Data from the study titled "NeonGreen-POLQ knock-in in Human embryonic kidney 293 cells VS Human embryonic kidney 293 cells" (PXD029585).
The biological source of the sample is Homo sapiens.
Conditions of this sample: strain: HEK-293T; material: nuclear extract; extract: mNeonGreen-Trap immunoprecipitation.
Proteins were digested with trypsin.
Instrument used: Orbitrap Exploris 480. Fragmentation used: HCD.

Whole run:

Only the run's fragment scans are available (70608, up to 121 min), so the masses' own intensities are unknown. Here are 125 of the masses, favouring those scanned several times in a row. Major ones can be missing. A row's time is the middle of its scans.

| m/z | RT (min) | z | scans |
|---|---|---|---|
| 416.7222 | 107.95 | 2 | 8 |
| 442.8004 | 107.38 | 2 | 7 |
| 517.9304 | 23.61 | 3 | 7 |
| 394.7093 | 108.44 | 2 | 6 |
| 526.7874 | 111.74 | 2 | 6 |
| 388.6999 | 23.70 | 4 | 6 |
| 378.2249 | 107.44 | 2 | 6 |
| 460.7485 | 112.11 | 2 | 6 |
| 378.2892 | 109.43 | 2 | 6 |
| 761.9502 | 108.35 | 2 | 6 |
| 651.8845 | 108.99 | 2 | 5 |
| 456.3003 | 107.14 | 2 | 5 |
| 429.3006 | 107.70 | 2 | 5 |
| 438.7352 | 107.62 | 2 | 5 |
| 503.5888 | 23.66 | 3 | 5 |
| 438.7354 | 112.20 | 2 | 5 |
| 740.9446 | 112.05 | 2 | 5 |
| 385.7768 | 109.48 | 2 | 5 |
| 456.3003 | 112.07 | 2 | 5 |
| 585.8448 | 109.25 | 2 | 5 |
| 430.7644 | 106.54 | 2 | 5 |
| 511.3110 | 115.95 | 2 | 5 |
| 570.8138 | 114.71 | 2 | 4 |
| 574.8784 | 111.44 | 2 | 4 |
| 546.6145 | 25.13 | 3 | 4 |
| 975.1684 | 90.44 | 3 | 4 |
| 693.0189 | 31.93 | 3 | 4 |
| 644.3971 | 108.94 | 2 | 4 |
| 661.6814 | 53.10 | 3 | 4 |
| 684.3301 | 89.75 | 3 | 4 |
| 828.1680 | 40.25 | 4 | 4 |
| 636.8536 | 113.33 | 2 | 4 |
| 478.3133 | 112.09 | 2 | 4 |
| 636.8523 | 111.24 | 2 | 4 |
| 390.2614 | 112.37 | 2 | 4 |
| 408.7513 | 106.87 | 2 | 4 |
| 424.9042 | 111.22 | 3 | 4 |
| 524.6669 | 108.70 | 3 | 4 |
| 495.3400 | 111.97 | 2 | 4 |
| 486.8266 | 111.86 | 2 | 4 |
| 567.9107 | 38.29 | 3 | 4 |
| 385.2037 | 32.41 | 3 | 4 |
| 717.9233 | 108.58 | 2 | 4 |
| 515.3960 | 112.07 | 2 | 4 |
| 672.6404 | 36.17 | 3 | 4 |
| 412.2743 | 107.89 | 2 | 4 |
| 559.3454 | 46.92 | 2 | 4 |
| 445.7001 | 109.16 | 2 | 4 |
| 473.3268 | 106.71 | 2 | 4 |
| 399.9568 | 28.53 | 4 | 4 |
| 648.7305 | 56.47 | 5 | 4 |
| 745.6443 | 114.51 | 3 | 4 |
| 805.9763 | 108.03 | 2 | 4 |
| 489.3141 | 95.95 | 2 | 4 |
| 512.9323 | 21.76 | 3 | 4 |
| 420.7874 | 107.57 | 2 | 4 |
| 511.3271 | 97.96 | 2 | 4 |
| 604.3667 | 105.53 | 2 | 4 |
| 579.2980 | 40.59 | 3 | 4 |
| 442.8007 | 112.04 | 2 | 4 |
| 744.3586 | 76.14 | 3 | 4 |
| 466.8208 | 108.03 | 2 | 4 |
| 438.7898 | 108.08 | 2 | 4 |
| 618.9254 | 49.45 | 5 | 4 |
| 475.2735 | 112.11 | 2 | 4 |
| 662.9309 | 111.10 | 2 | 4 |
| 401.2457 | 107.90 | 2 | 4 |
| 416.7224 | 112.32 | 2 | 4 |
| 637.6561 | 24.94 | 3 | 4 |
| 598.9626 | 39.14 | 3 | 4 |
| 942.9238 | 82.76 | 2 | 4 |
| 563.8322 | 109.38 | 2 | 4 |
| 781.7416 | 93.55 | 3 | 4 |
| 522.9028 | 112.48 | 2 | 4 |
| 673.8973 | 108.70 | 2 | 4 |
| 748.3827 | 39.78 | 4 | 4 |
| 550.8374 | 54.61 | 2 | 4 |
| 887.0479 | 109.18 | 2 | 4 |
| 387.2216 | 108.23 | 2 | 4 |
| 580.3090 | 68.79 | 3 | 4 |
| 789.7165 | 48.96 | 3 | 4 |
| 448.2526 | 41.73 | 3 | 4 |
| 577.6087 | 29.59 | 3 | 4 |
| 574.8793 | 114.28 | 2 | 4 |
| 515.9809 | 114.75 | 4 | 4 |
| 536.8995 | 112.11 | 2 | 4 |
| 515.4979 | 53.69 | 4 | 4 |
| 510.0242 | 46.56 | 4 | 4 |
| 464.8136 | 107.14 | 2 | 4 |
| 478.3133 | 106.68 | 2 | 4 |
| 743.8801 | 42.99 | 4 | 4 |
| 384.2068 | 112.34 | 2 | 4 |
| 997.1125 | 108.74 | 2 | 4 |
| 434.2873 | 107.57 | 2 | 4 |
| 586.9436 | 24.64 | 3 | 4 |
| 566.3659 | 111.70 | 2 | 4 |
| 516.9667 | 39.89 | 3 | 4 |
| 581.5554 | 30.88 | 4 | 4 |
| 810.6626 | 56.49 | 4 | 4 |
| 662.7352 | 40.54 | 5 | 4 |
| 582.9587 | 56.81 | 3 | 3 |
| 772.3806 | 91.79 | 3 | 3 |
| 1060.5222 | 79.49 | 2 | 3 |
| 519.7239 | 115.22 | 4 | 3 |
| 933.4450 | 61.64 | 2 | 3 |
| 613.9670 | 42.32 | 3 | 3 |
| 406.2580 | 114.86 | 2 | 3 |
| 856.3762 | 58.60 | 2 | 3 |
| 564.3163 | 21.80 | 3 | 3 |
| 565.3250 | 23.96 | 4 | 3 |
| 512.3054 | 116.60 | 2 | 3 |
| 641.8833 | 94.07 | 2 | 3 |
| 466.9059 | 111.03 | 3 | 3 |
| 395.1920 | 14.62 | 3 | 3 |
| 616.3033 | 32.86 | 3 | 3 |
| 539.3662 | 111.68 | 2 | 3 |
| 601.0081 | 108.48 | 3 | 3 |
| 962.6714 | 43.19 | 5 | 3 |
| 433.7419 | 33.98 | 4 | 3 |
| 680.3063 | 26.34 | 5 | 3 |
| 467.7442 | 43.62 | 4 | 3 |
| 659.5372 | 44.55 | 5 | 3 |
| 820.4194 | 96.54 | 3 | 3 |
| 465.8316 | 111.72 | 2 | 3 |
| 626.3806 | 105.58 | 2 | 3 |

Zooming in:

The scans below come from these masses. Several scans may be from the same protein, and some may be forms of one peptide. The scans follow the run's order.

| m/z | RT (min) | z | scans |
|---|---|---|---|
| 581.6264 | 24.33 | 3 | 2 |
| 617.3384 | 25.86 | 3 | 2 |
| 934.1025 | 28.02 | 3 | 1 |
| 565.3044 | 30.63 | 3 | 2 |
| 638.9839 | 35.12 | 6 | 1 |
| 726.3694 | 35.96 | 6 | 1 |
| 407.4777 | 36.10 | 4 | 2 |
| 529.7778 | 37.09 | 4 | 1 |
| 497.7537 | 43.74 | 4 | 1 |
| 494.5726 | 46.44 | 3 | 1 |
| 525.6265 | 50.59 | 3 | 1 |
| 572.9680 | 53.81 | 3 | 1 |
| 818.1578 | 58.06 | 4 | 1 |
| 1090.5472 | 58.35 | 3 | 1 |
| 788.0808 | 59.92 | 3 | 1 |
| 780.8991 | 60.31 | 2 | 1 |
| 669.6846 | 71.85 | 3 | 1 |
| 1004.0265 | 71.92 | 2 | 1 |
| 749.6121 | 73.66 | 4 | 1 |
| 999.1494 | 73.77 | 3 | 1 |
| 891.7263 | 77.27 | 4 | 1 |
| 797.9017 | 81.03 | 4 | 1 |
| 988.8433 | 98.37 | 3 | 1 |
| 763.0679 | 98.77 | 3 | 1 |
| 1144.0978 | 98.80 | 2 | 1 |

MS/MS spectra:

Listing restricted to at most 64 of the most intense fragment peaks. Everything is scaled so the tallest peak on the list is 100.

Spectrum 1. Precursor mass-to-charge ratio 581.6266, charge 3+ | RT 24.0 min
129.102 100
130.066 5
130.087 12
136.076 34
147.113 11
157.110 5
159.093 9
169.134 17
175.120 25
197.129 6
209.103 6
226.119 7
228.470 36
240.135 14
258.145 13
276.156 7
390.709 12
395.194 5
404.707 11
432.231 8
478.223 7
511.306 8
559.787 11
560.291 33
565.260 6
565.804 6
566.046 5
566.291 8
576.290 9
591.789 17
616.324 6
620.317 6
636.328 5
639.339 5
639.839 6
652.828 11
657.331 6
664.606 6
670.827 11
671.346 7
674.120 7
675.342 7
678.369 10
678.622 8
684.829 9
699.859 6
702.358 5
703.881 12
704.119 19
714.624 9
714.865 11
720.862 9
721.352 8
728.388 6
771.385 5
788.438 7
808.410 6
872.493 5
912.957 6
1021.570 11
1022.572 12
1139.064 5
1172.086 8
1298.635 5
Peak labels:
147.113	y1
276.156	y2
675.342	y5
788.438	y6
671.346	b5
808.410	b6
404.707	b6²⁺
478.223	b7²⁺
591.789	b9²⁺
684.829	b10²⁺
129.102	y1-H2O
130.087	y1-NH3
258.145	y2-H2O
130.066	y2-NH3²⁺
657.331	y5-H2O
560.291	parent-CH4SO³⁺
159.093	Imm-W
Proposed sequence: RKEQEHM(ox)INWVEK (confidence 0.99)
Protein: ATP synthase peripheral stalk subunit b, mitochondrial (ATP5PB, P24539)

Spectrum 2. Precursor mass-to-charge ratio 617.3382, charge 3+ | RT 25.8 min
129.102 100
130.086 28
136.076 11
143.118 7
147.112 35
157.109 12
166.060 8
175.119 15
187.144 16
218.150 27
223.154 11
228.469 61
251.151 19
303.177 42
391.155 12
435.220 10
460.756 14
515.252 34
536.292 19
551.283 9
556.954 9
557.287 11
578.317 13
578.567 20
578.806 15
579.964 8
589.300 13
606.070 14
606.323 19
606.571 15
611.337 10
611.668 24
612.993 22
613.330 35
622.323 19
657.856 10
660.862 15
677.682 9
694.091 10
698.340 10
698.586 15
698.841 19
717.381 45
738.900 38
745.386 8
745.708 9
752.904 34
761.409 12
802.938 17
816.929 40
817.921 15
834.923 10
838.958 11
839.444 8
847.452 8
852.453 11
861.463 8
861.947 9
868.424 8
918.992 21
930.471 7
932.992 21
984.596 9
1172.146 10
Peak labels:
147.112	y1
218.150	y2
657.856	y12²⁺
847.452	y15²⁺
536.292	b4
460.756	b7²⁺
717.381	b12²⁺
752.904	b13²⁺
816.929	b14²⁺
852.453	b15²⁺
129.102	y1-H2O
130.086	y1-NH3
611.337	parent-H2O³⁺
611.668	parent-NH3³⁺
Proposed sequence: RHIEIRDQALSNAQAK (confidence 0.90)
Protein: Angiomotin (AMOT, Q4VCS5)

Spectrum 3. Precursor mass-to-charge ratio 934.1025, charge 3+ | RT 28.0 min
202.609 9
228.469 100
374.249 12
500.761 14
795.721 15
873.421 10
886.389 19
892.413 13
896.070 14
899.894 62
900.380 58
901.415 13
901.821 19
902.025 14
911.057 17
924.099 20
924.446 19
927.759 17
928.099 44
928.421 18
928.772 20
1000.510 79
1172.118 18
Peak labels: -
Proposed sequence: none found

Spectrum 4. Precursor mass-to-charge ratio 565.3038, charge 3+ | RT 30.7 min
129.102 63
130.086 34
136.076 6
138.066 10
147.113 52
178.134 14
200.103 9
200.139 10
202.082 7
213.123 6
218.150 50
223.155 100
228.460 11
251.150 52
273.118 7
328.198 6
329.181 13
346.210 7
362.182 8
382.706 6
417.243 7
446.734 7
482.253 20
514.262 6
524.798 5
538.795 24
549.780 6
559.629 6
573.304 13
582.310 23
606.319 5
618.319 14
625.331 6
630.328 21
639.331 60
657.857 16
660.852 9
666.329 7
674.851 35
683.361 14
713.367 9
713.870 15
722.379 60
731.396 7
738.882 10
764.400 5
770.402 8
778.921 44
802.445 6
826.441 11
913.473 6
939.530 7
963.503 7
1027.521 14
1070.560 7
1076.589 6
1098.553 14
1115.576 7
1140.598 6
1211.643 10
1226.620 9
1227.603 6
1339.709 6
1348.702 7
Compared with scan 2, this peptide measures about 156.10 Da lighter. Shared peaks include scan 2's y1, y2 and y12²⁺. Moved by the same mass, divided by the ion's charge: scan 2's b7²⁺ to 382.706 (b6²⁺ here), b12²⁺ to 639.331 (b11²⁺ here), b13²⁺ to 674.851 (b12²⁺ here), b14²⁺ to 738.882 (b13²⁺ here).
Peak labels:
147.113	y1
218.150	y2
346.210	y3
417.243	y4
618.319	y6
731.396	y7
802.445	y8
657.857	y12²⁺
722.379	y13²⁺
778.921	y14²⁺
251.150	b2
764.400	b6
382.706	b6²⁺
446.734	b7²⁺
963.503	b8
482.253	b8²⁺
1076.589	b9
538.795	b9²⁺
582.310	b10²⁺
639.331	b11²⁺
1348.702	b12
674.851	b12²⁺
738.882	b13²⁺
129.102	y1-H2O
130.086	y1-NH3
200.139	y2-H2O
328.198	y3-H2O
329.181	y3-NH3
514.262	y5-NH3
913.473	y9-NH3
1027.521	y10-H2O
713.367	y13-H2O²⁺
713.870	y13-NH3²⁺
770.402	y14-NH3²⁺
362.182	b3-H2O
573.304	b10-H2O²⁺
630.328	b11-H2O²⁺
223.155	a2
559.629	parent-NH3³⁺
200.103	int. QA
202.082	int. SN
273.118	int. SNA
Proposed sequence: HIEIRDQALSNAQAK (confidence 0.99)
Protein: Angiomotin (AMOT, Q4VCS5)

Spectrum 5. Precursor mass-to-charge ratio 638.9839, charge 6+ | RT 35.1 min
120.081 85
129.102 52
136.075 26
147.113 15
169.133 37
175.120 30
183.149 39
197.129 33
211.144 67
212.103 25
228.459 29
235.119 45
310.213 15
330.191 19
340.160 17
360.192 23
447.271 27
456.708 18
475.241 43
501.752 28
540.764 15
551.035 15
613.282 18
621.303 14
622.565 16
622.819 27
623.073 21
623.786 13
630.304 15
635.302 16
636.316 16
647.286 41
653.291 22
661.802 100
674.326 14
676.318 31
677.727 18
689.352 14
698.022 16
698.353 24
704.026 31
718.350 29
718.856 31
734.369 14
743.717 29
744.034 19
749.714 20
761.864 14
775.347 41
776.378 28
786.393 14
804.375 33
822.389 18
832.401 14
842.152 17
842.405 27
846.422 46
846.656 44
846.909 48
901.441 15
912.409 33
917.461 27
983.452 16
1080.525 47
Peak labels:
175.120	y1
475.241	y3
647.286	y5
775.347	y6
912.409	y7
456.708	y7²⁺
983.452	y8
613.282	y10²⁺
661.802	y11²⁺
718.350	y12²⁺
235.119	b2
447.271	b4
704.026	b19³⁺
749.714	b20³⁺
1080.525	b29³⁺
653.291	y11-NH3²⁺
330.191	b3-H2O
310.213	int. PLV
340.160	int. PNQ
676.318	int. PNQAHQ
120.081	Imm-F
136.075	Imm-Y
718.856	y12²⁺+i
Proposed sequence: HPLVPNQGDHSAHLPRPQQHFLPNQAHQGDHYR (confidence 0.90)
Protein: Angiomotin (AMOT, Q4VCS5)

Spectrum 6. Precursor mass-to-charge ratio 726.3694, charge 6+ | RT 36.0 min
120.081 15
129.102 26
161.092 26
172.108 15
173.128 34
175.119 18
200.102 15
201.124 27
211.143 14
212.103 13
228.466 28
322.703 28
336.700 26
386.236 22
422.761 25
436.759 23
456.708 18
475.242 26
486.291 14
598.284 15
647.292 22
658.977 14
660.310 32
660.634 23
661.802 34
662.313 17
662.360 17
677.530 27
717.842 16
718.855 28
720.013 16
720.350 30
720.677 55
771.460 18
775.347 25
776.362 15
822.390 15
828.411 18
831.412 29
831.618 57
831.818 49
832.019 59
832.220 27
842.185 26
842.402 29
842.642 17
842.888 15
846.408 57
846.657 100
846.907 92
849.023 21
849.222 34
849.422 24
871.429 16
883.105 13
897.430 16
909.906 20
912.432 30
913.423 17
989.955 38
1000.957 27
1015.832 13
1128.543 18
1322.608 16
Relative to scan 5, this peptide measures about 524.31 Da heavier. Shared peaks include scan 5's y1, y3, y5, y6, y7²⁺ and y11²⁺.
Peak labels:
175.119	y1
475.242	y3
647.292	y5
775.347	y6
456.708	y7²⁺
1322.608	y11
661.802	y11²⁺
883.105	y22³⁺
201.124	b2
436.759	b8²⁺
486.291	b9²⁺
173.128	a2
120.081	Imm-F
Proposed sequence: LSPARHPLVPNQGDHSAHLPRPQQHFLPNQAHQGDHYR (confidence 0.90)
Protein: Angiomotin (AMOT, Q4VCS5)

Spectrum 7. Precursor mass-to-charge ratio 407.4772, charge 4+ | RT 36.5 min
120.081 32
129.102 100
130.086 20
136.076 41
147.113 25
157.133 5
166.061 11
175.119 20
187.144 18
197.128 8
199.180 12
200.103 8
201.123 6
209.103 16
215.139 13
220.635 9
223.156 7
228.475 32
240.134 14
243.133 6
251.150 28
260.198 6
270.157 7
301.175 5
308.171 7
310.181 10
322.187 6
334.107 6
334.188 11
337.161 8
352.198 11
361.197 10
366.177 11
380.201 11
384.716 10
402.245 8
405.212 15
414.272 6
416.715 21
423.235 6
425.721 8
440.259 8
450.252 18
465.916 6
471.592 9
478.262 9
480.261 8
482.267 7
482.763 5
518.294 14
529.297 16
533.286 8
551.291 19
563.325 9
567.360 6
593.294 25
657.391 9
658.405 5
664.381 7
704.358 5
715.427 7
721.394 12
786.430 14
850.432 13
Peak labels:
147.113	y1
260.198	y2
478.262	y4
593.294	y5
721.394	y6
361.197	y6²⁺
850.432	y7
425.721	y7²⁺
482.267	y8²⁺
471.592	y12³⁺
215.139	b2
352.198	b3
423.235	b4
551.291	b5
664.381	b6
129.102	y1-H2O
130.086	y1-NH3
414.272	y4-CH4SO
529.297	y5-CH4SO
657.391	y6-CH4SO
704.358	y6-NH3
786.430	y7-CH4SO
416.715	y7-H2O²⁺
197.128	b2-H2O
334.188	b3-H2O
533.286	b5-H2O
187.144	a2
322.187	int. LHA
334.107	int. DAM(ox)
337.161	int. HAQ
Proposed sequence: TLHAQIIEKDAM(ox)IK (confidence 0.99)
Protein: Angiomotin (AMOT, Q4VCS5)

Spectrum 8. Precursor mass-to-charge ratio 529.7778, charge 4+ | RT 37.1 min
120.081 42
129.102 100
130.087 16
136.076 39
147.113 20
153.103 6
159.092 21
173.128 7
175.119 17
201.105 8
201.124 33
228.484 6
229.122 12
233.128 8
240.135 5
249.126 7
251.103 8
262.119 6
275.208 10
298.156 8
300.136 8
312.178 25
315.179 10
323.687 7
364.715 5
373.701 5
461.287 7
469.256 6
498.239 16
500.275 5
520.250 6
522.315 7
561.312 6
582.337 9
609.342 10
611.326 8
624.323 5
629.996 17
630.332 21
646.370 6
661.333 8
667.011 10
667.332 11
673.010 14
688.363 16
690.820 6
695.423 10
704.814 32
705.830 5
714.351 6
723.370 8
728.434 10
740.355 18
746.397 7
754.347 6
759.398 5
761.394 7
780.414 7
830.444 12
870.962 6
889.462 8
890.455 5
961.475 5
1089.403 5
Peak labels:
147.113	y1
275.208	y2
461.287	y3
646.370	y5
323.687	y5²⁺
761.394	y6
889.462	y8
870.962	y15²⁺
629.996	y16³⁺
673.010	y17³⁺
229.122	b2
129.102	y1-H2O
130.087	y1-NH3
315.179	y5-NH3²⁺
201.124	a2
120.081	Imm-F
159.092	Imm-W
630.332	y16³⁺+i
Proposed sequence: VEFNIRKPNEGADGQWKK (confidence 0.99)
Protein: SERPINE1 mRNA-binding protein 1 (SERBP1, Q8NC51)

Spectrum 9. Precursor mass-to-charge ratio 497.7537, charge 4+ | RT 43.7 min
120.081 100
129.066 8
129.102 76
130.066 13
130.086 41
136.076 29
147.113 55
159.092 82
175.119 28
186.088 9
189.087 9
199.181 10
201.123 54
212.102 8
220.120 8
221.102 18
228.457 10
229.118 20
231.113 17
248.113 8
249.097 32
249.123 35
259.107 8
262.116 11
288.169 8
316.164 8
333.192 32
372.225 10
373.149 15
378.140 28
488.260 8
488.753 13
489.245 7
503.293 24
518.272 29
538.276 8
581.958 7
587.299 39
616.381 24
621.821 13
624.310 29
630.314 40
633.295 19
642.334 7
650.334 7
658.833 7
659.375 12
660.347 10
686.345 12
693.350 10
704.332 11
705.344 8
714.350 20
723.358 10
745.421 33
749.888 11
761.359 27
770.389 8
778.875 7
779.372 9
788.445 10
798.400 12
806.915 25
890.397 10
Against scan 8, this peptide measures about 128.10 Da lighter. Shared peaks include that scan's b2 and y1. Moved by the same mass, divided by the ion's charge: that scan's y3 to 333.192 (y2 here), y5 to 518.272 (y4 here), y6 to 633.295 (y5 here), y8 to 761.359 (y7 here), y15²⁺ to 806.915 (y14²⁺ here).
Peak labels:
147.113	y1
333.192	y2
518.272	y4
633.295	y5
704.332	y6
761.359	y7
890.397	y8
693.350	y12²⁺
749.888	y13²⁺
806.915	y14²⁺
538.276	y14³⁺
587.299	y15³⁺
630.314	y16³⁺
229.118	b2
129.102	y1-H2O
130.086	y1-NH3
316.164	y2-NH3
798.400	y14-NH3²⁺
201.123	a2
129.066	int. GA
186.088	int. GQ
212.102	int. PN
262.116	int. FN
120.081	Imm-F
159.092	Imm-W
Proposed sequence: VEFNIRKPNEGADGQWK (confidence 0.99)
Protein: SERPINE1 mRNA-binding protein 1 (SERBP1, Q8NC51)

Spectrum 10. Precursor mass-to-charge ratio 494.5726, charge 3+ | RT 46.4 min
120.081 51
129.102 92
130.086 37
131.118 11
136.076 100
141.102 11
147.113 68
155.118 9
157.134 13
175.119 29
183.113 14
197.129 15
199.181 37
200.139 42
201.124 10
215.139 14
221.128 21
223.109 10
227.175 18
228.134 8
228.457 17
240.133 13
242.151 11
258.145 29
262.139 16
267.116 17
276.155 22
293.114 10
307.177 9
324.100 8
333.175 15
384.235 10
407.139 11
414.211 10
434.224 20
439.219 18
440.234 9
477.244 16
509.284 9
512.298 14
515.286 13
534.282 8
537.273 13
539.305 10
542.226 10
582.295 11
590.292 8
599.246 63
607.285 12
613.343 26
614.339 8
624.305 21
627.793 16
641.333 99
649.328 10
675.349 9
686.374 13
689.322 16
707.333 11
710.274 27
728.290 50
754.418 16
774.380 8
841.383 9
Peak labels:
147.113	y1
276.155	y2
439.219	y3
542.226	y4
599.246	y5
728.290	y6
841.383	y7
627.793	y10²⁺
228.134	b2
384.235	b3
512.298	b4
641.333	b5
754.418	b6
129.102	y1-H2O
130.086	y1-NH3
258.145	y2-H2O
710.274	y6-H2O
624.305	b5-NH3
200.139	a2
613.343	a5
293.114	int. YE
324.100	int. GCY
414.211	int. RQE
136.076	Imm-Y
Proposed sequence: NLRQELEGCYEK (confidence 0.99)
Protein: Angiomotin (AMOT, Q4VCS5)

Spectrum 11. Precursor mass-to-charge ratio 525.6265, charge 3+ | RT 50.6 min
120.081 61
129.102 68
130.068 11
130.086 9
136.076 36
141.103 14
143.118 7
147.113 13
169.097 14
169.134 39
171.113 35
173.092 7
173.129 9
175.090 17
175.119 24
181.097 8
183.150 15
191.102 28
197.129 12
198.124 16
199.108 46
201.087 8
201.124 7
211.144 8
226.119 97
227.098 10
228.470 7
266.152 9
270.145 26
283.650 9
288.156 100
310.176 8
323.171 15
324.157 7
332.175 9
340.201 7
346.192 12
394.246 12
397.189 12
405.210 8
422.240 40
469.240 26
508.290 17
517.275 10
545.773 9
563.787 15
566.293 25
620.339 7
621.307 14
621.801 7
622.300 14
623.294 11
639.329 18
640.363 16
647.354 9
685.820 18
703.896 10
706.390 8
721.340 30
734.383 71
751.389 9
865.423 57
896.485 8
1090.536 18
Peak labels:
147.113	y1
640.363	y6
896.485	y8
517.275	y9²⁺
647.354	y11²⁺
703.896	y12²⁺
169.097	b2
340.201	b6²⁺
129.102	y1-H2O
130.086	y1-NH3
141.103	a2
120.081	Imm-F
Proposed sequence: APLLFHQQPLEGPK (confidence 0.90)
Protein: RAD9, HUS1, RAD1-interacting nuclear orphan protein 1 (RHNO1, Q9BSD3)

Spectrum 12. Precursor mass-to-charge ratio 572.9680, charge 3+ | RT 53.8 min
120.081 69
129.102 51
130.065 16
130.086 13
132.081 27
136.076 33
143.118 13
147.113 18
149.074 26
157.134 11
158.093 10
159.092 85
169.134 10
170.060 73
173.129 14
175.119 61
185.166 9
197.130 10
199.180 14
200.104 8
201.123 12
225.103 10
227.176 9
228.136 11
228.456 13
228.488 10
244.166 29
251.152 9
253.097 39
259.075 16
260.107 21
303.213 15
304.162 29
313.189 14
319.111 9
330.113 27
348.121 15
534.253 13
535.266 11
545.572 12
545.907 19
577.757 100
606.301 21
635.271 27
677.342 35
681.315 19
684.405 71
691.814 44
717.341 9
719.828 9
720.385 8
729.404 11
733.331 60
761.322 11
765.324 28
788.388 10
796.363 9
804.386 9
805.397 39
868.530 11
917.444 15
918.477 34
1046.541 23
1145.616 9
Peak labels:
175.119	y1
303.213	y2
535.266	y4
606.301	y5
677.342	y6
805.397	y7
918.477	y8
1046.541	y9
1145.616	y10
729.404	y13²⁺
260.107	b2
158.093	y1-NH3
720.385	y13-H2O²⁺
Proposed sequence: MQQALVQLQAACEKR (confidence 0.99)
Protein: Angiomotin (AMOT, Q4VCS5)

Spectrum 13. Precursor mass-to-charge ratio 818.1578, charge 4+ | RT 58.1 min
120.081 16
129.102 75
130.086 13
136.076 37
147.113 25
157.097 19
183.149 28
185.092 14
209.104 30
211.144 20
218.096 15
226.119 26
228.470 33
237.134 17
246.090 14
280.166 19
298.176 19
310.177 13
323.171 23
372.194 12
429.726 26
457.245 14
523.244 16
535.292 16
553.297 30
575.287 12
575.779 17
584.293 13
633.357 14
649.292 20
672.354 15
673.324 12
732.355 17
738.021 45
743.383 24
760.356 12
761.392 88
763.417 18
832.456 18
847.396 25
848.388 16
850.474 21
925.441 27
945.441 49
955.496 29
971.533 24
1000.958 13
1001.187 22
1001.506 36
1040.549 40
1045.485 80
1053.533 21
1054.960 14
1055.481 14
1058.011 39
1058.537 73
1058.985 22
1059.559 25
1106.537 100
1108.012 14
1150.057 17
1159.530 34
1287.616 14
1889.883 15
Peak labels:
147.113	y1
310.177	y2
457.245	y3
673.324	y5
760.356	y6
847.396	y7
1045.485	y9
523.244	y9²⁺
1159.530	y10
1287.616	y11
1889.883	y16
945.441	y16²⁺
1058.011	y18²⁺
1106.537	y19²⁺
738.021	y19³⁺
1150.057	y20²⁺
209.104	b2
761.392	b8
429.726	b9²⁺
971.533	b10
129.102	y1-H2O
130.086	y1-NH3
1000.958	y17-NH3²⁺
672.354	b7-H2O
743.383	b8-H2O
372.194	b8-H2O²⁺
1040.549	b11-H2O
157.097	int. SP-CO
183.149	int. PL-CO
185.092	int. SP
211.144	int. PL
226.119	int. PQ
280.166	int. PVT-H2O
298.176	int. PVT
323.171	int. PPQ
553.297	int. PPVTSA
649.292	int. PPQPND
120.081	Imm-F
136.076	Imm-Y
Proposed sequence: AHPPVTSAPLSPPQPNDLYKNPTSSSEFYK (confidence 0.99)
Protein: Angiomotin (AMOT, Q4VCS5)

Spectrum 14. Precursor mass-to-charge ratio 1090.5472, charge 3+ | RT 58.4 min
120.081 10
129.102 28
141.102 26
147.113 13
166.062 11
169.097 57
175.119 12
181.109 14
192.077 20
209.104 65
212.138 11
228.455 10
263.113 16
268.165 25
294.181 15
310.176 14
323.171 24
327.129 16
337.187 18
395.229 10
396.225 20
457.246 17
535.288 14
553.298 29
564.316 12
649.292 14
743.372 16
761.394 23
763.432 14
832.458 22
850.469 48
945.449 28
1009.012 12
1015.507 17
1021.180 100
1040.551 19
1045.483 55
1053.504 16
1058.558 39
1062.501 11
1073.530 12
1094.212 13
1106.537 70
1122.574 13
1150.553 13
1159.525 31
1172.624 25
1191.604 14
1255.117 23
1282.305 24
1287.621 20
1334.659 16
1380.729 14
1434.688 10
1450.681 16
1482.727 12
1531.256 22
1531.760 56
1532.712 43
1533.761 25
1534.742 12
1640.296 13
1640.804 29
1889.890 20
The same neutral mass as scan 13, at another charge and at about the same time. The peaks in common include scan 13's y2, y3, y9, y10, y11, y16, y16²⁺ and y19²⁺.
Peak labels:
147.113	y1
310.176	y2
457.246	y3
1045.483	y9
1159.525	y10
1287.621	y11
1450.681	y12
1889.890	y16
945.449	y16²⁺
1106.537	y19²⁺
1255.117	y22²⁺
1482.727	y27²⁺
1531.256	y28²⁺
1021.180	y28³⁺
209.104	b2
761.394	b8
1058.558	b11
1380.729	b14
129.102	y1-H2O
1040.551	b11-H2O
181.109	a2
294.181	int. PPV
323.171	int. PPQ
327.129	int. PND
395.229	int. PPVT
553.298	int. PPVTSA
649.292	int. PPQPND
120.081	Imm-F
1531.760	y28²⁺+i
Proposed sequence: AHPPVTSAPLSPPQPNDLYKNPTSSSEFYK (confidence 0.90)
Protein: Angiomotin (AMOT, Q4VCS5)

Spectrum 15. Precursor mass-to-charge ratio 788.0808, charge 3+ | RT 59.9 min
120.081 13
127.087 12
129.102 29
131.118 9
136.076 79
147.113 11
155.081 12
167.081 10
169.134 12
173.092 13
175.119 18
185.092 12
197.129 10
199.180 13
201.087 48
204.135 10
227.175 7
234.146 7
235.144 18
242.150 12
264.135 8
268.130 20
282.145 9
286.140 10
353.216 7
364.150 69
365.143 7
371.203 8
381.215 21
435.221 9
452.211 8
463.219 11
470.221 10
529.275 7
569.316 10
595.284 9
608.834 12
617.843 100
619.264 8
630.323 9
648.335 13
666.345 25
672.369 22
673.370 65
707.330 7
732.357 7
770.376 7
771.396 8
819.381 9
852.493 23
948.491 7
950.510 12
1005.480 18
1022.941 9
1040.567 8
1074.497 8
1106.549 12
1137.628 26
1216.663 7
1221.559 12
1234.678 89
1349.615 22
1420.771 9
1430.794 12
Peak labels:
147.113	y1
234.146	y2
371.203	y3
529.275	y5
852.493	y8
1040.567	y10
1137.628	y11
569.316	y11²⁺
1234.678	y12
617.843	y12²⁺
1430.794	y14
950.510	y19²⁺
201.087	b2
364.150	b3
463.219	b4
129.102	y1-H2O
1216.663	y12-H2O
608.834	y12-H2O²⁺
173.092	a2
435.221	a4
167.081	int. PS-H2O
169.134	int. VP-CO
185.092	int. PS
197.129	int. VP
199.180	int. LL-CO
227.175	int. LL
264.135	int. PSP-H2O
268.130	int. PST-H2O
282.145	int. PSP
286.140	int. PST
381.215	int. PSPV
470.221	int. PSTPS
136.076	Imm-Y
Proposed sequence: AEYVPSTPSPVPPSTPLLSAHSK (confidence 0.99)
Protein: Angiomotin (AMOT, Q4VCS5)

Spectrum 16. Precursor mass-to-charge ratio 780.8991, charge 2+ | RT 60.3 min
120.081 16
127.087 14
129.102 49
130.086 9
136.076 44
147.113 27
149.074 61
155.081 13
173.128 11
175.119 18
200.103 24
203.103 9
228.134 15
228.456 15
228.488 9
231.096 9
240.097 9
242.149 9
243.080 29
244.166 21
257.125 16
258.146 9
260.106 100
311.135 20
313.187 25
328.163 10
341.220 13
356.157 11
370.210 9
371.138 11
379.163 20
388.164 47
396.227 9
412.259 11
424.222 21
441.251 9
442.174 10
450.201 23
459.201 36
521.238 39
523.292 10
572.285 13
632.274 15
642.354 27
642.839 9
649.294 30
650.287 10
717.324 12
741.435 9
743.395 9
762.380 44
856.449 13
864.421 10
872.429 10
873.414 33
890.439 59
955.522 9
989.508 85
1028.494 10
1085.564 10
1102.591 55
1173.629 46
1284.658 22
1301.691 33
Compared with scan 12, this peptide measures about 156.10 Da lighter. Shared peaks include scan 12's b2. Moved by the same mass: scan 12's y2 to 147.113 (y1 here), y4 to 379.163 (y3 here), y5 to 450.201 (y4 here), y6 to 521.238 (y5 here), y7 to 649.294 (y6 here).
Peak labels:
147.113	y1
379.163	y3
450.201	y4
521.238	y5
649.294	y6
762.380	y7
890.439	y8
989.508	y9
1102.591	y10
1173.629	y11
1301.691	y12
260.106	b2
388.164	b3
459.201	b4
572.285	b5
129.102	y1-H2O
130.086	y1-NH3
258.146	y2-H2O
632.274	y6-NH3
872.429	y8-H2O
873.414	y8-NH3
1085.564	y10-NH3
1284.658	y12-NH3
642.839	y12-NH3²⁺
243.080	b2-NH3
371.138	b3-NH3
442.174	b4-NH3
200.103	int. QA
228.134	int. VQ
242.149	int. QL
257.125	int. QQ
313.187	int. QAL
328.163	int. QQA
341.220	int. LVQ
370.210	int. QLQ
Proposed sequence: MQQALVQLQAACEK (confidence 0.99)
Protein: Angiomotin (AMOT, Q4VCS5)

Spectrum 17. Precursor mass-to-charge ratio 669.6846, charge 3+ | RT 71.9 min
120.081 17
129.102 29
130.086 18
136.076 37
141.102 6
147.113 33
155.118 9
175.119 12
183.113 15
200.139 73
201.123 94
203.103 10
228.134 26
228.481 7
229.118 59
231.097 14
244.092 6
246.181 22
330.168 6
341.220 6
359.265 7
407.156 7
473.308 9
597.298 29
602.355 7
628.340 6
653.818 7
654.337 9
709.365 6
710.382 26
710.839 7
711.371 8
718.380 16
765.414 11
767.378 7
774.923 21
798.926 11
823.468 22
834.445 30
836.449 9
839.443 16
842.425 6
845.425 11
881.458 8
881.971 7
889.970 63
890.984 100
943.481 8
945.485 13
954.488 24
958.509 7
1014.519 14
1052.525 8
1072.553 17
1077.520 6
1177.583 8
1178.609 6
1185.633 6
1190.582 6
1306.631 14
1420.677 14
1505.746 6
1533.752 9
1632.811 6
Peak labels:
147.113	y1
246.181	y2
359.265	y3
473.308	y4
602.355	y5
765.414	y6
836.449	y7
1052.525	y9
718.380	y12²⁺
774.923	y13²⁺
839.443	y14²⁺
889.970	y15²⁺
954.488	y16²⁺
229.118	b2
330.168	b3
129.102	y1-H2O
130.086	y1-NH3
881.458	y15-NH3²⁺
945.485	y16-H2O²⁺
201.123	a2
200.139	int. NL-CO
203.103	int. ET-CO
228.134	int. NL
231.097	int. ET
244.092	int. EN
407.156	int. YEN
136.076	Imm-Y
Proposed sequence: VETEIQRVSEAYENLVK (confidence 0.99)
Protein: Angiomotin (AMOT, Q4VCS5)

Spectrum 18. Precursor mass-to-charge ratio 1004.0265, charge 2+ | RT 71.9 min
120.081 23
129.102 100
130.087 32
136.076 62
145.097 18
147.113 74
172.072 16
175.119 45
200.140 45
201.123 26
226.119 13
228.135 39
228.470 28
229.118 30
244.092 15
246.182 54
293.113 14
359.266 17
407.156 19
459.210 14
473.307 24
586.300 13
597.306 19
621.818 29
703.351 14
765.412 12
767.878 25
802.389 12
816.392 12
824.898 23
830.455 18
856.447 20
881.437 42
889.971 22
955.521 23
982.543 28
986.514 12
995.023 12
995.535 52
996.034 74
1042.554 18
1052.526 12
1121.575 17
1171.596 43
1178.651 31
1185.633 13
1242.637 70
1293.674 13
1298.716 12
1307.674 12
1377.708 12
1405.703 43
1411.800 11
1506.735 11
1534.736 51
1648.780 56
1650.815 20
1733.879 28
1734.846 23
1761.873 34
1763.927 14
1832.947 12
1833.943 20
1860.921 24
Same neutral mass as scan 17, in a different charge state and at about the same time. Recurring here: that scan's b2, y1, y2, y3, y4, y6, y9 and y15²⁺.
Peak labels:
147.113	y1
246.182	y2
359.266	y3
473.307	y4
765.412	y6
1052.526	y9
1307.674	y11
889.971	y15²⁺
229.118	b2
459.210	b4
856.447	b7
955.521	b8
1042.554	b9
1171.596	b10
586.300	b10²⁺
1242.637	b11
621.818	b11²⁺
1405.703	b12
703.351	b12²⁺
1534.736	b13
767.878	b13²⁺
1648.780	b14
824.898	b14²⁺
1761.873	b15
881.437	b15²⁺
1860.921	b16
129.102	y1-H2O
130.087	y1-NH3
816.392	b14-NH3²⁺
201.123	a2
1377.708	a12
1506.735	a13
1733.879	a15
1832.947	a16
995.023	parent-H2O²⁺
200.140	int. NL-CO
228.135	int. NL
244.092	int. EN
293.113	int. YE
407.156	int. YEN
136.076	Imm-Y
1833.943	a16+i
Proposed sequence: VETEIQRVSEAYENLVK (confidence 0.99)
Protein: Angiomotin (AMOT, Q4VCS5)

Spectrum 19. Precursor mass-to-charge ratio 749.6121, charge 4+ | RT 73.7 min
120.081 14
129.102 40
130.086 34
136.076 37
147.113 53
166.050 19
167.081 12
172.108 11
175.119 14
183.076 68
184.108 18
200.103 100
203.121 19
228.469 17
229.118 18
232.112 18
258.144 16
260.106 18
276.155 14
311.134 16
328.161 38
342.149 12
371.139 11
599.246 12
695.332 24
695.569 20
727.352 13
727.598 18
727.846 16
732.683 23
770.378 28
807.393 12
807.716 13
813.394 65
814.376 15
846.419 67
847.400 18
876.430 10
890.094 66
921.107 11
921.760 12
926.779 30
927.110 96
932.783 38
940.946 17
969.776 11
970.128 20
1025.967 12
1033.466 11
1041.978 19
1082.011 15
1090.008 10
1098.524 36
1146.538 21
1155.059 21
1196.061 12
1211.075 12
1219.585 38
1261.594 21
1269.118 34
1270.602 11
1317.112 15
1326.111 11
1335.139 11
Against scan 10, the neutral mass is about 1513.72 Da heavier. Recurring here: scan 10's y1, y2 and y5.
Peak labels:
147.113	y1
276.155	y2
599.246	y5
876.430	y14²⁺
940.946	y15²⁺
1041.978	y17²⁺
1098.524	y18²⁺
732.683	y18³⁺
1155.059	y19²⁺
770.378	y19³⁺
1219.585	y20²⁺
813.394	y20³⁺
1269.118	y21²⁺
846.419	y21³⁺
890.094	y22³⁺
932.783	y23³⁺
200.103	b2
328.161	b3
129.102	y1-H2O
130.086	y1-NH3
258.144	y2-H2O
1033.466	y17-NH3²⁺
1090.008	y18-NH3²⁺
1146.538	y19-NH3²⁺
1211.075	y20-NH3²⁺
1326.111	y22-NH3²⁺
183.076	b2-NH3
311.134	b3-NH3
1270.602	b22-NH3²⁺
172.108	a2
229.118	int. VE
232.112	int. QM-CO
260.106	int. QM
136.076	Imm-Y
Proposed sequence: AQQMVEILSDENRNLRQELEGCYEK (confidence 0.99)
Protein: Angiomotin (AMOT, Q4VCS5)

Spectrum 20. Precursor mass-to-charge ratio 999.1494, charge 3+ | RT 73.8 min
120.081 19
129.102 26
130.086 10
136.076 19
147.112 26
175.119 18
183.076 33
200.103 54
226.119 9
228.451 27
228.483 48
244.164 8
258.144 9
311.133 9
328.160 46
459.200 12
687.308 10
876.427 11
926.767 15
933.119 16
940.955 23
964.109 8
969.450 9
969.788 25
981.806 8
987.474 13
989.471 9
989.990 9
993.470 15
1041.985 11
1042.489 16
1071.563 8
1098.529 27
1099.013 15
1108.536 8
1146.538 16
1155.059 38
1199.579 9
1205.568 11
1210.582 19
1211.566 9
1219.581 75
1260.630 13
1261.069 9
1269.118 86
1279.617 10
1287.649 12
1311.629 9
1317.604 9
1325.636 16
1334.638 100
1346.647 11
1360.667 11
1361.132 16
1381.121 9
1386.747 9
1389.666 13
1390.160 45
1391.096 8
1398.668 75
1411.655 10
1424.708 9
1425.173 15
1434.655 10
Same neutral mass as scan 19, at another charge and at about the same time. Shared peaks include scan 19's y1, y14²⁺, y15²⁺, y17²⁺, y18²⁺, y19²⁺, y20²⁺ and y21²⁺.
Peak labels:
147.112	y1
876.427	y14²⁺
940.955	y15²⁺
1041.985	y17²⁺
1098.529	y18²⁺
1155.059	y19²⁺
1219.581	y20²⁺
1269.118	y21²⁺
1334.638	y22²⁺
1398.668	y23²⁺
200.103	b2
328.160	b3
459.200	b4
687.308	b6
1360.667	b23²⁺
1425.173	b24²⁺
129.102	y1-H2O
130.086	y1-NH3
258.144	y2-H2O
989.471	y16-H2O²⁺
1146.538	y19-NH3²⁺
1210.582	y20-H2O²⁺
1325.636	y22-H2O²⁺
1389.666	y23-H2O²⁺
1390.160	y23-NH3²⁺
183.076	b2-NH3
311.133	b3-NH3
993.470	parent-NH3³⁺
136.076	Imm-Y
1042.489	y17²⁺+i
Proposed sequence: AQQMVEILSDENRNLRQELEGCYEK (confidence 0.90)
Protein: Angiomotin (AMOT, Q4VCS5)

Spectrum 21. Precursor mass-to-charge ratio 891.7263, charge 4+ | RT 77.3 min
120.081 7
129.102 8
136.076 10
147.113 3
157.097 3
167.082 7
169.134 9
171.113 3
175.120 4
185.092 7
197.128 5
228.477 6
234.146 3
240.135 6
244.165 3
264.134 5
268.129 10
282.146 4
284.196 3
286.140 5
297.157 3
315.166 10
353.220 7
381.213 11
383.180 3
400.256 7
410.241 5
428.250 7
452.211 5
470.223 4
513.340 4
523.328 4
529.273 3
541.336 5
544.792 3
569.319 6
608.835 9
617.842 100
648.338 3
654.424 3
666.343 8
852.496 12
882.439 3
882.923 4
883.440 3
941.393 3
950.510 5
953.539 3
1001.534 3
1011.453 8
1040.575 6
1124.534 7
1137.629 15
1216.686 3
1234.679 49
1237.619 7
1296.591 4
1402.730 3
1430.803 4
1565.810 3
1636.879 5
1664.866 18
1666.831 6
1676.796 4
Against scan 15, the neutral mass is about 1201.66 Da heavier. Recurring here: scan 15's y8, y10, y11, y11²⁺, y12, y12²⁺, y14 and y19²⁺. Moved by the same mass: that scan's b2 to 1402.730 (b14 here), b3 to 1565.810 (b15 here), b4 to 1664.866 (b16 here).
Peak labels:
147.113	y1
234.146	y2
529.273	y5
852.496	y8
953.539	y9
1040.575	y10
1137.629	y11
569.319	y11²⁺
1234.679	y12
617.842	y12²⁺
1430.803	y14
950.510	y19²⁺
315.166	b4
428.250	b5
541.336	b6
654.424	b7
1402.730	b14
1565.810	b15
1664.866	b16
129.102	y1-H2O
608.835	y12-H2O²⁺
240.135	b3-H2O
297.157	b4-H2O
410.241	b5-H2O
523.328	b6-H2O
400.256	a5
513.340	a6
1636.879	a16
157.097	int. PS-CO
167.082	int. PS-H2O
169.134	int. VP-CO
171.113	int. LG
185.092	int. PS
197.128	int. VP
264.134	int. PSP-H2O
268.129	int. PST-H2O
282.146	int. PSP
284.196	int. LGI
286.140	int. PST
381.213	int. PSPV
470.223	int. PSTPS
136.076	Imm-Y
Proposed sequence: GSLGILLGGDYRAEYVPSTPSPVPPSTPLLSAHSK (confidence 0.90)
Protein: Angiomotin (AMOT, Q4VCS5)

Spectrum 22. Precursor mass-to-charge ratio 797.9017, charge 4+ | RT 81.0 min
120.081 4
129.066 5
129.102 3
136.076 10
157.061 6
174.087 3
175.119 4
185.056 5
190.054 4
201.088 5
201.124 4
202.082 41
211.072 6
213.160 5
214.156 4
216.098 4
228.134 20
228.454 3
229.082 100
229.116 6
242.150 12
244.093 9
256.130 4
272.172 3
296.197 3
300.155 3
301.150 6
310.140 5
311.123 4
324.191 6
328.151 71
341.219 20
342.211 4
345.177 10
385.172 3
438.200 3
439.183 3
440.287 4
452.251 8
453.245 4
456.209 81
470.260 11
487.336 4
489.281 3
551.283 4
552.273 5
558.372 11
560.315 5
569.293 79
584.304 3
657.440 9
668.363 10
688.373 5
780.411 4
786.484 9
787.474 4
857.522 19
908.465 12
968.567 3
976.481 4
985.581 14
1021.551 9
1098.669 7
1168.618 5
Peak labels:
175.119	y1
857.522	y7
985.581	y8
1098.669	y9
244.093	b2
342.211	y3-NH3
216.098	a2
120.081	Imm-F
136.076	Imm-Y
Proposed sequence: ENAAYFQFFSDVREAEGQLQKLQEALR with an M+1 precursor (confidence 0.60)
Protein: Plectin (PLEC, Q15149), if the peptide is right

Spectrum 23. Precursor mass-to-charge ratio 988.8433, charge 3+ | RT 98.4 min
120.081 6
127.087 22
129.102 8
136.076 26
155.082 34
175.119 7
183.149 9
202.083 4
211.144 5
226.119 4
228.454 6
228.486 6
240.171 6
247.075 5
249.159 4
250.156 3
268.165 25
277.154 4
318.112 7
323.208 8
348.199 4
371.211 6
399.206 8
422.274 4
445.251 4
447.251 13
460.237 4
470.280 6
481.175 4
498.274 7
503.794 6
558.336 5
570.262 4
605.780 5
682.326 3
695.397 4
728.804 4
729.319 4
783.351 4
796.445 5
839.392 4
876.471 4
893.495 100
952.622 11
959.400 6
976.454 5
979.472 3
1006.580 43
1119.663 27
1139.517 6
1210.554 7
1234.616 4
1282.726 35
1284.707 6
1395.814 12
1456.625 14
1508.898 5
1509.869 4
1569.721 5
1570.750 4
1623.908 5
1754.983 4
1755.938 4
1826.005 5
Peak labels:
175.119	y1
445.251	y4
558.336	y5
695.397	y6
348.199	y6²⁺
796.445	y7
893.495	y8
447.251	y8²⁺
1006.580	y9
503.794	y9²⁺
1119.663	y10
1282.726	y11
1395.814	y12
1508.898	y13
1623.908	y14
1826.005	y16
155.082	b2
268.165	b3
399.206	b4
498.274	b5
976.454	b9
1139.517	b10
1210.554	b11
1456.625	b13
1569.721	b14
876.471	y8-NH3
250.156	b3-H2O
682.326	b7-NH3
127.087	a2
240.171	a3
371.211	a4
470.280	a5
183.149	int. PL-CO
202.083	int. NS
211.144	int. PL
247.075	int. MD
249.159	int. LY-CO
277.154	int. LY
318.112	int. AMD
481.175	int. YAMD
136.076	Imm-Y
Proposed sequence: GPLMVNSNYYAMDLLYILPTHIQAAR (confidence 0.99)
Protein: Carnitine O-palmitoyltransferase 1, liver isoform (CPT1A, P50416)

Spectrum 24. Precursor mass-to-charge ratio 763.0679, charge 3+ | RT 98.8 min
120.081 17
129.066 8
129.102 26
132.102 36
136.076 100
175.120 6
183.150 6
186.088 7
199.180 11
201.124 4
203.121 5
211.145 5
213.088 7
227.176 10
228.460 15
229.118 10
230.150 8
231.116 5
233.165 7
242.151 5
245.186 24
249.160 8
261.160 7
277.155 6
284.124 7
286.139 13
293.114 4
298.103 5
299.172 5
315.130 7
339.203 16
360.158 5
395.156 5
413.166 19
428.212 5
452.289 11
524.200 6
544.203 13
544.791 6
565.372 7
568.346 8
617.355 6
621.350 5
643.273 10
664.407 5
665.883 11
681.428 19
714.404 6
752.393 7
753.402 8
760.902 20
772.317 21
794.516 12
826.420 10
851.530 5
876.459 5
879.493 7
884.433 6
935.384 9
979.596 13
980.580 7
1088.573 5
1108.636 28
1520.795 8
Peak labels:
132.102	y1
245.186	y2
230.150	b2
568.346	b5
681.428	b6
794.516	b7
851.530	b8
979.596	b9
1108.636	b10
1520.795	b14
760.902	b14²⁺
826.420	b15²⁺
227.176	y2-H2O
664.407	b6-NH3
752.393	b14-NH3²⁺
183.150	int. PI-CO
186.088	int. GQ
201.124	int. VE-CO
203.121	int. MV-CO
211.145	int. PI
213.088	int. PD
229.118	int. VE
231.116	int. MV
242.151	int. IQ
249.160	int. YL-CO
277.155	int. YL
284.124	int. PDA
293.114	int. EY
299.172	int. LGQ
315.130	int. GQE
339.203	int. PIQ
360.158	int. EMV
413.166	int. EPDA
428.212	int. LGQE
452.289	int. PIQI
565.372	int. PIQIL
643.273	int. PDAEMV
136.076	Imm-Y
Proposed sequence: KTPIQILGQEPDAEMVEYLI (confidence 0.99)
Protein: Angiomotin (AMOT, Q4VCS5)

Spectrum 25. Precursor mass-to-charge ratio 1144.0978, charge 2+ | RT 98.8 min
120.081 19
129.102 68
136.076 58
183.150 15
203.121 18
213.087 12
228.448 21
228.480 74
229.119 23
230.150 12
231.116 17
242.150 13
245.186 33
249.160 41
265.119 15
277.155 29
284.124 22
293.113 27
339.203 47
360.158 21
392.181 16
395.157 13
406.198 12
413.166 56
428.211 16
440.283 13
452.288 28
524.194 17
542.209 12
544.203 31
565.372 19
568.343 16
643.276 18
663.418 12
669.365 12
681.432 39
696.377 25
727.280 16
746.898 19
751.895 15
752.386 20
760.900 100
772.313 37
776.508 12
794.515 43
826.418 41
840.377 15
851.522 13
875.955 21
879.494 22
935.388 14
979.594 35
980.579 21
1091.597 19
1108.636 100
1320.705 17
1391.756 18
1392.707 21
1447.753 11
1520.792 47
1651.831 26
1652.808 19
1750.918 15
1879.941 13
Same neutral mass as scan 24, at another charge and at about the same time. The peaks in common include scan 24's b7, b8, b9, b10, b14, b14²⁺, b15²⁺ and y2.
Peak labels:
245.186	y2
230.150	b2
440.283	b4
568.343	b5
681.432	b6
794.515	b7
851.522	b8
979.594	b9
1108.636	b10
1320.705	b12
1391.756	b13
696.377	b13²⁺
1520.792	b14
760.900	b14²⁺
1651.831	b15
826.418	b15²⁺
1750.918	b16
875.955	b16²⁺
1879.941	b17
663.418	b6-H2O
776.508	b7-H2O
1091.597	b10-NH3
751.895	b14-H2O²⁺
752.386	b14-NH3²⁺
203.121	int. MV-CO
213.087	int. PD
229.119	int. VE
231.116	int. MV
242.150	int. IQ
249.160	int. YL-CO
265.119	int. EY-CO
277.155	int. YL
284.124	int. PDA
293.113	int. EY
339.203	int. PIQ
360.158	int. EMV
392.181	int. VEY
406.198	int. EYL
413.166	int. EPDA
428.211	int. LGQE
452.288	int. PIQI
544.203	int. PDAEM
565.372	int. PIQIL
643.276	int. PDAEMV
136.076	Imm-Y
Proposed sequence: KTPIQILGQEPDAEMVEYLI (confidence 0.99)
Protein: Angiomotin (AMOT, Q4VCS5)

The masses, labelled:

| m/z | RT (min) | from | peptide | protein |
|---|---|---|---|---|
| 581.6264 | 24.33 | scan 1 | RKEQEHM(ox)INWVEK | ATP5PB |
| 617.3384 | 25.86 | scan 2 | RHIEIRDQALSNAQAK | AMOT |
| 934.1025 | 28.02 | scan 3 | unlabelled | - |
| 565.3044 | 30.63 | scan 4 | HIEIRDQALSNAQAK | AMOT |
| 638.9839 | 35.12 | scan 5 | HPLVPNQGDHSAHLPRPQQHFLPNQAHQGDHYR | AMOT |
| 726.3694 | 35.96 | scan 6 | LSPARHPLVPNQGDHSAHLPRPQQHFLPNQAHQGDHYR | AMOT |
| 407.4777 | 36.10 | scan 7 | TLHAQIIEKDAM(ox)IK | AMOT |
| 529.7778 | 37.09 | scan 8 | VEFNIRKPNEGADGQWKK | SERBP1 |
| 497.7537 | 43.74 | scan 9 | VEFNIRKPNEGADGQWK | SERBP1 |
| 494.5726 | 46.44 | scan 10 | NLRQELEGCYEK | AMOT |
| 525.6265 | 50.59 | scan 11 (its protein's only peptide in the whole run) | APLLFHQQPLEGPK | RHNO1 (rests on one peptide) |
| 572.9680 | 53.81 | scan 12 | MQQALVQLQAACEKR | AMOT |
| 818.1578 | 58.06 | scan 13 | AHPPVTSAPLSPPQPNDLYKNPTSSSEFYK | AMOT |
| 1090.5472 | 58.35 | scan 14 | AHPPVTSAPLSPPQPNDLYKNPTSSSEFYK | AMOT |
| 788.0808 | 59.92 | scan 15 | AEYVPSTPSPVPPSTPLLSAHSK | AMOT |
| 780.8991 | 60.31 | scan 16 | MQQALVQLQAACEK | AMOT |
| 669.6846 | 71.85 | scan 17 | VETEIQRVSEAYENLVK | AMOT |
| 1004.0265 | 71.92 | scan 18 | VETEIQRVSEAYENLVK | AMOT |
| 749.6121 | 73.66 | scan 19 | AQQMVEILSDENRNLRQELEGCYEK | AMOT |
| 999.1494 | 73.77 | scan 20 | AQQMVEILSDENRNLRQELEGCYEK | AMOT |
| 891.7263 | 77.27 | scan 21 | GSLGILLGGDYRAEYVPSTPSPVPPSTPLLSAHSK | AMOT |
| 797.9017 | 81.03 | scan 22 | ENAAYFQFFSDVREAEGQLQKLQEALR with an M+1 precursor (uncertain) | PLEC, if the peptide is right |
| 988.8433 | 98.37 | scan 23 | GPLMVNSNYYAMDLLYILPTHIQAAR | CPT1A |
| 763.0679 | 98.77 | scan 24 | KTPIQILGQEPDAEMVEYLI | AMOT |
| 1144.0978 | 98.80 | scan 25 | KTPIQILGQEPDAEMVEYLI | AMOT |

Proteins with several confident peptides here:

- Scans 2, 4, 5, 6, 7, 10, 12, 13, 14, 15, 16, 17, 18, 19, 20, 21, 24 and 25: 14 peptides of Angiomotin (AMOT, Q4VCS5). These scans cover residues 190-219, 331-368, 434-458, 465-481, 570-585, 606-620, 750-763, 822-856 and 1065-1084 of its 1084 residues.
- Scans 8 and 9: 2 peptides of SERPINE1 mRNA-binding protein 1 (SERBP1, Q8NC51). These scans cover residues 304-321 of its 408 residues.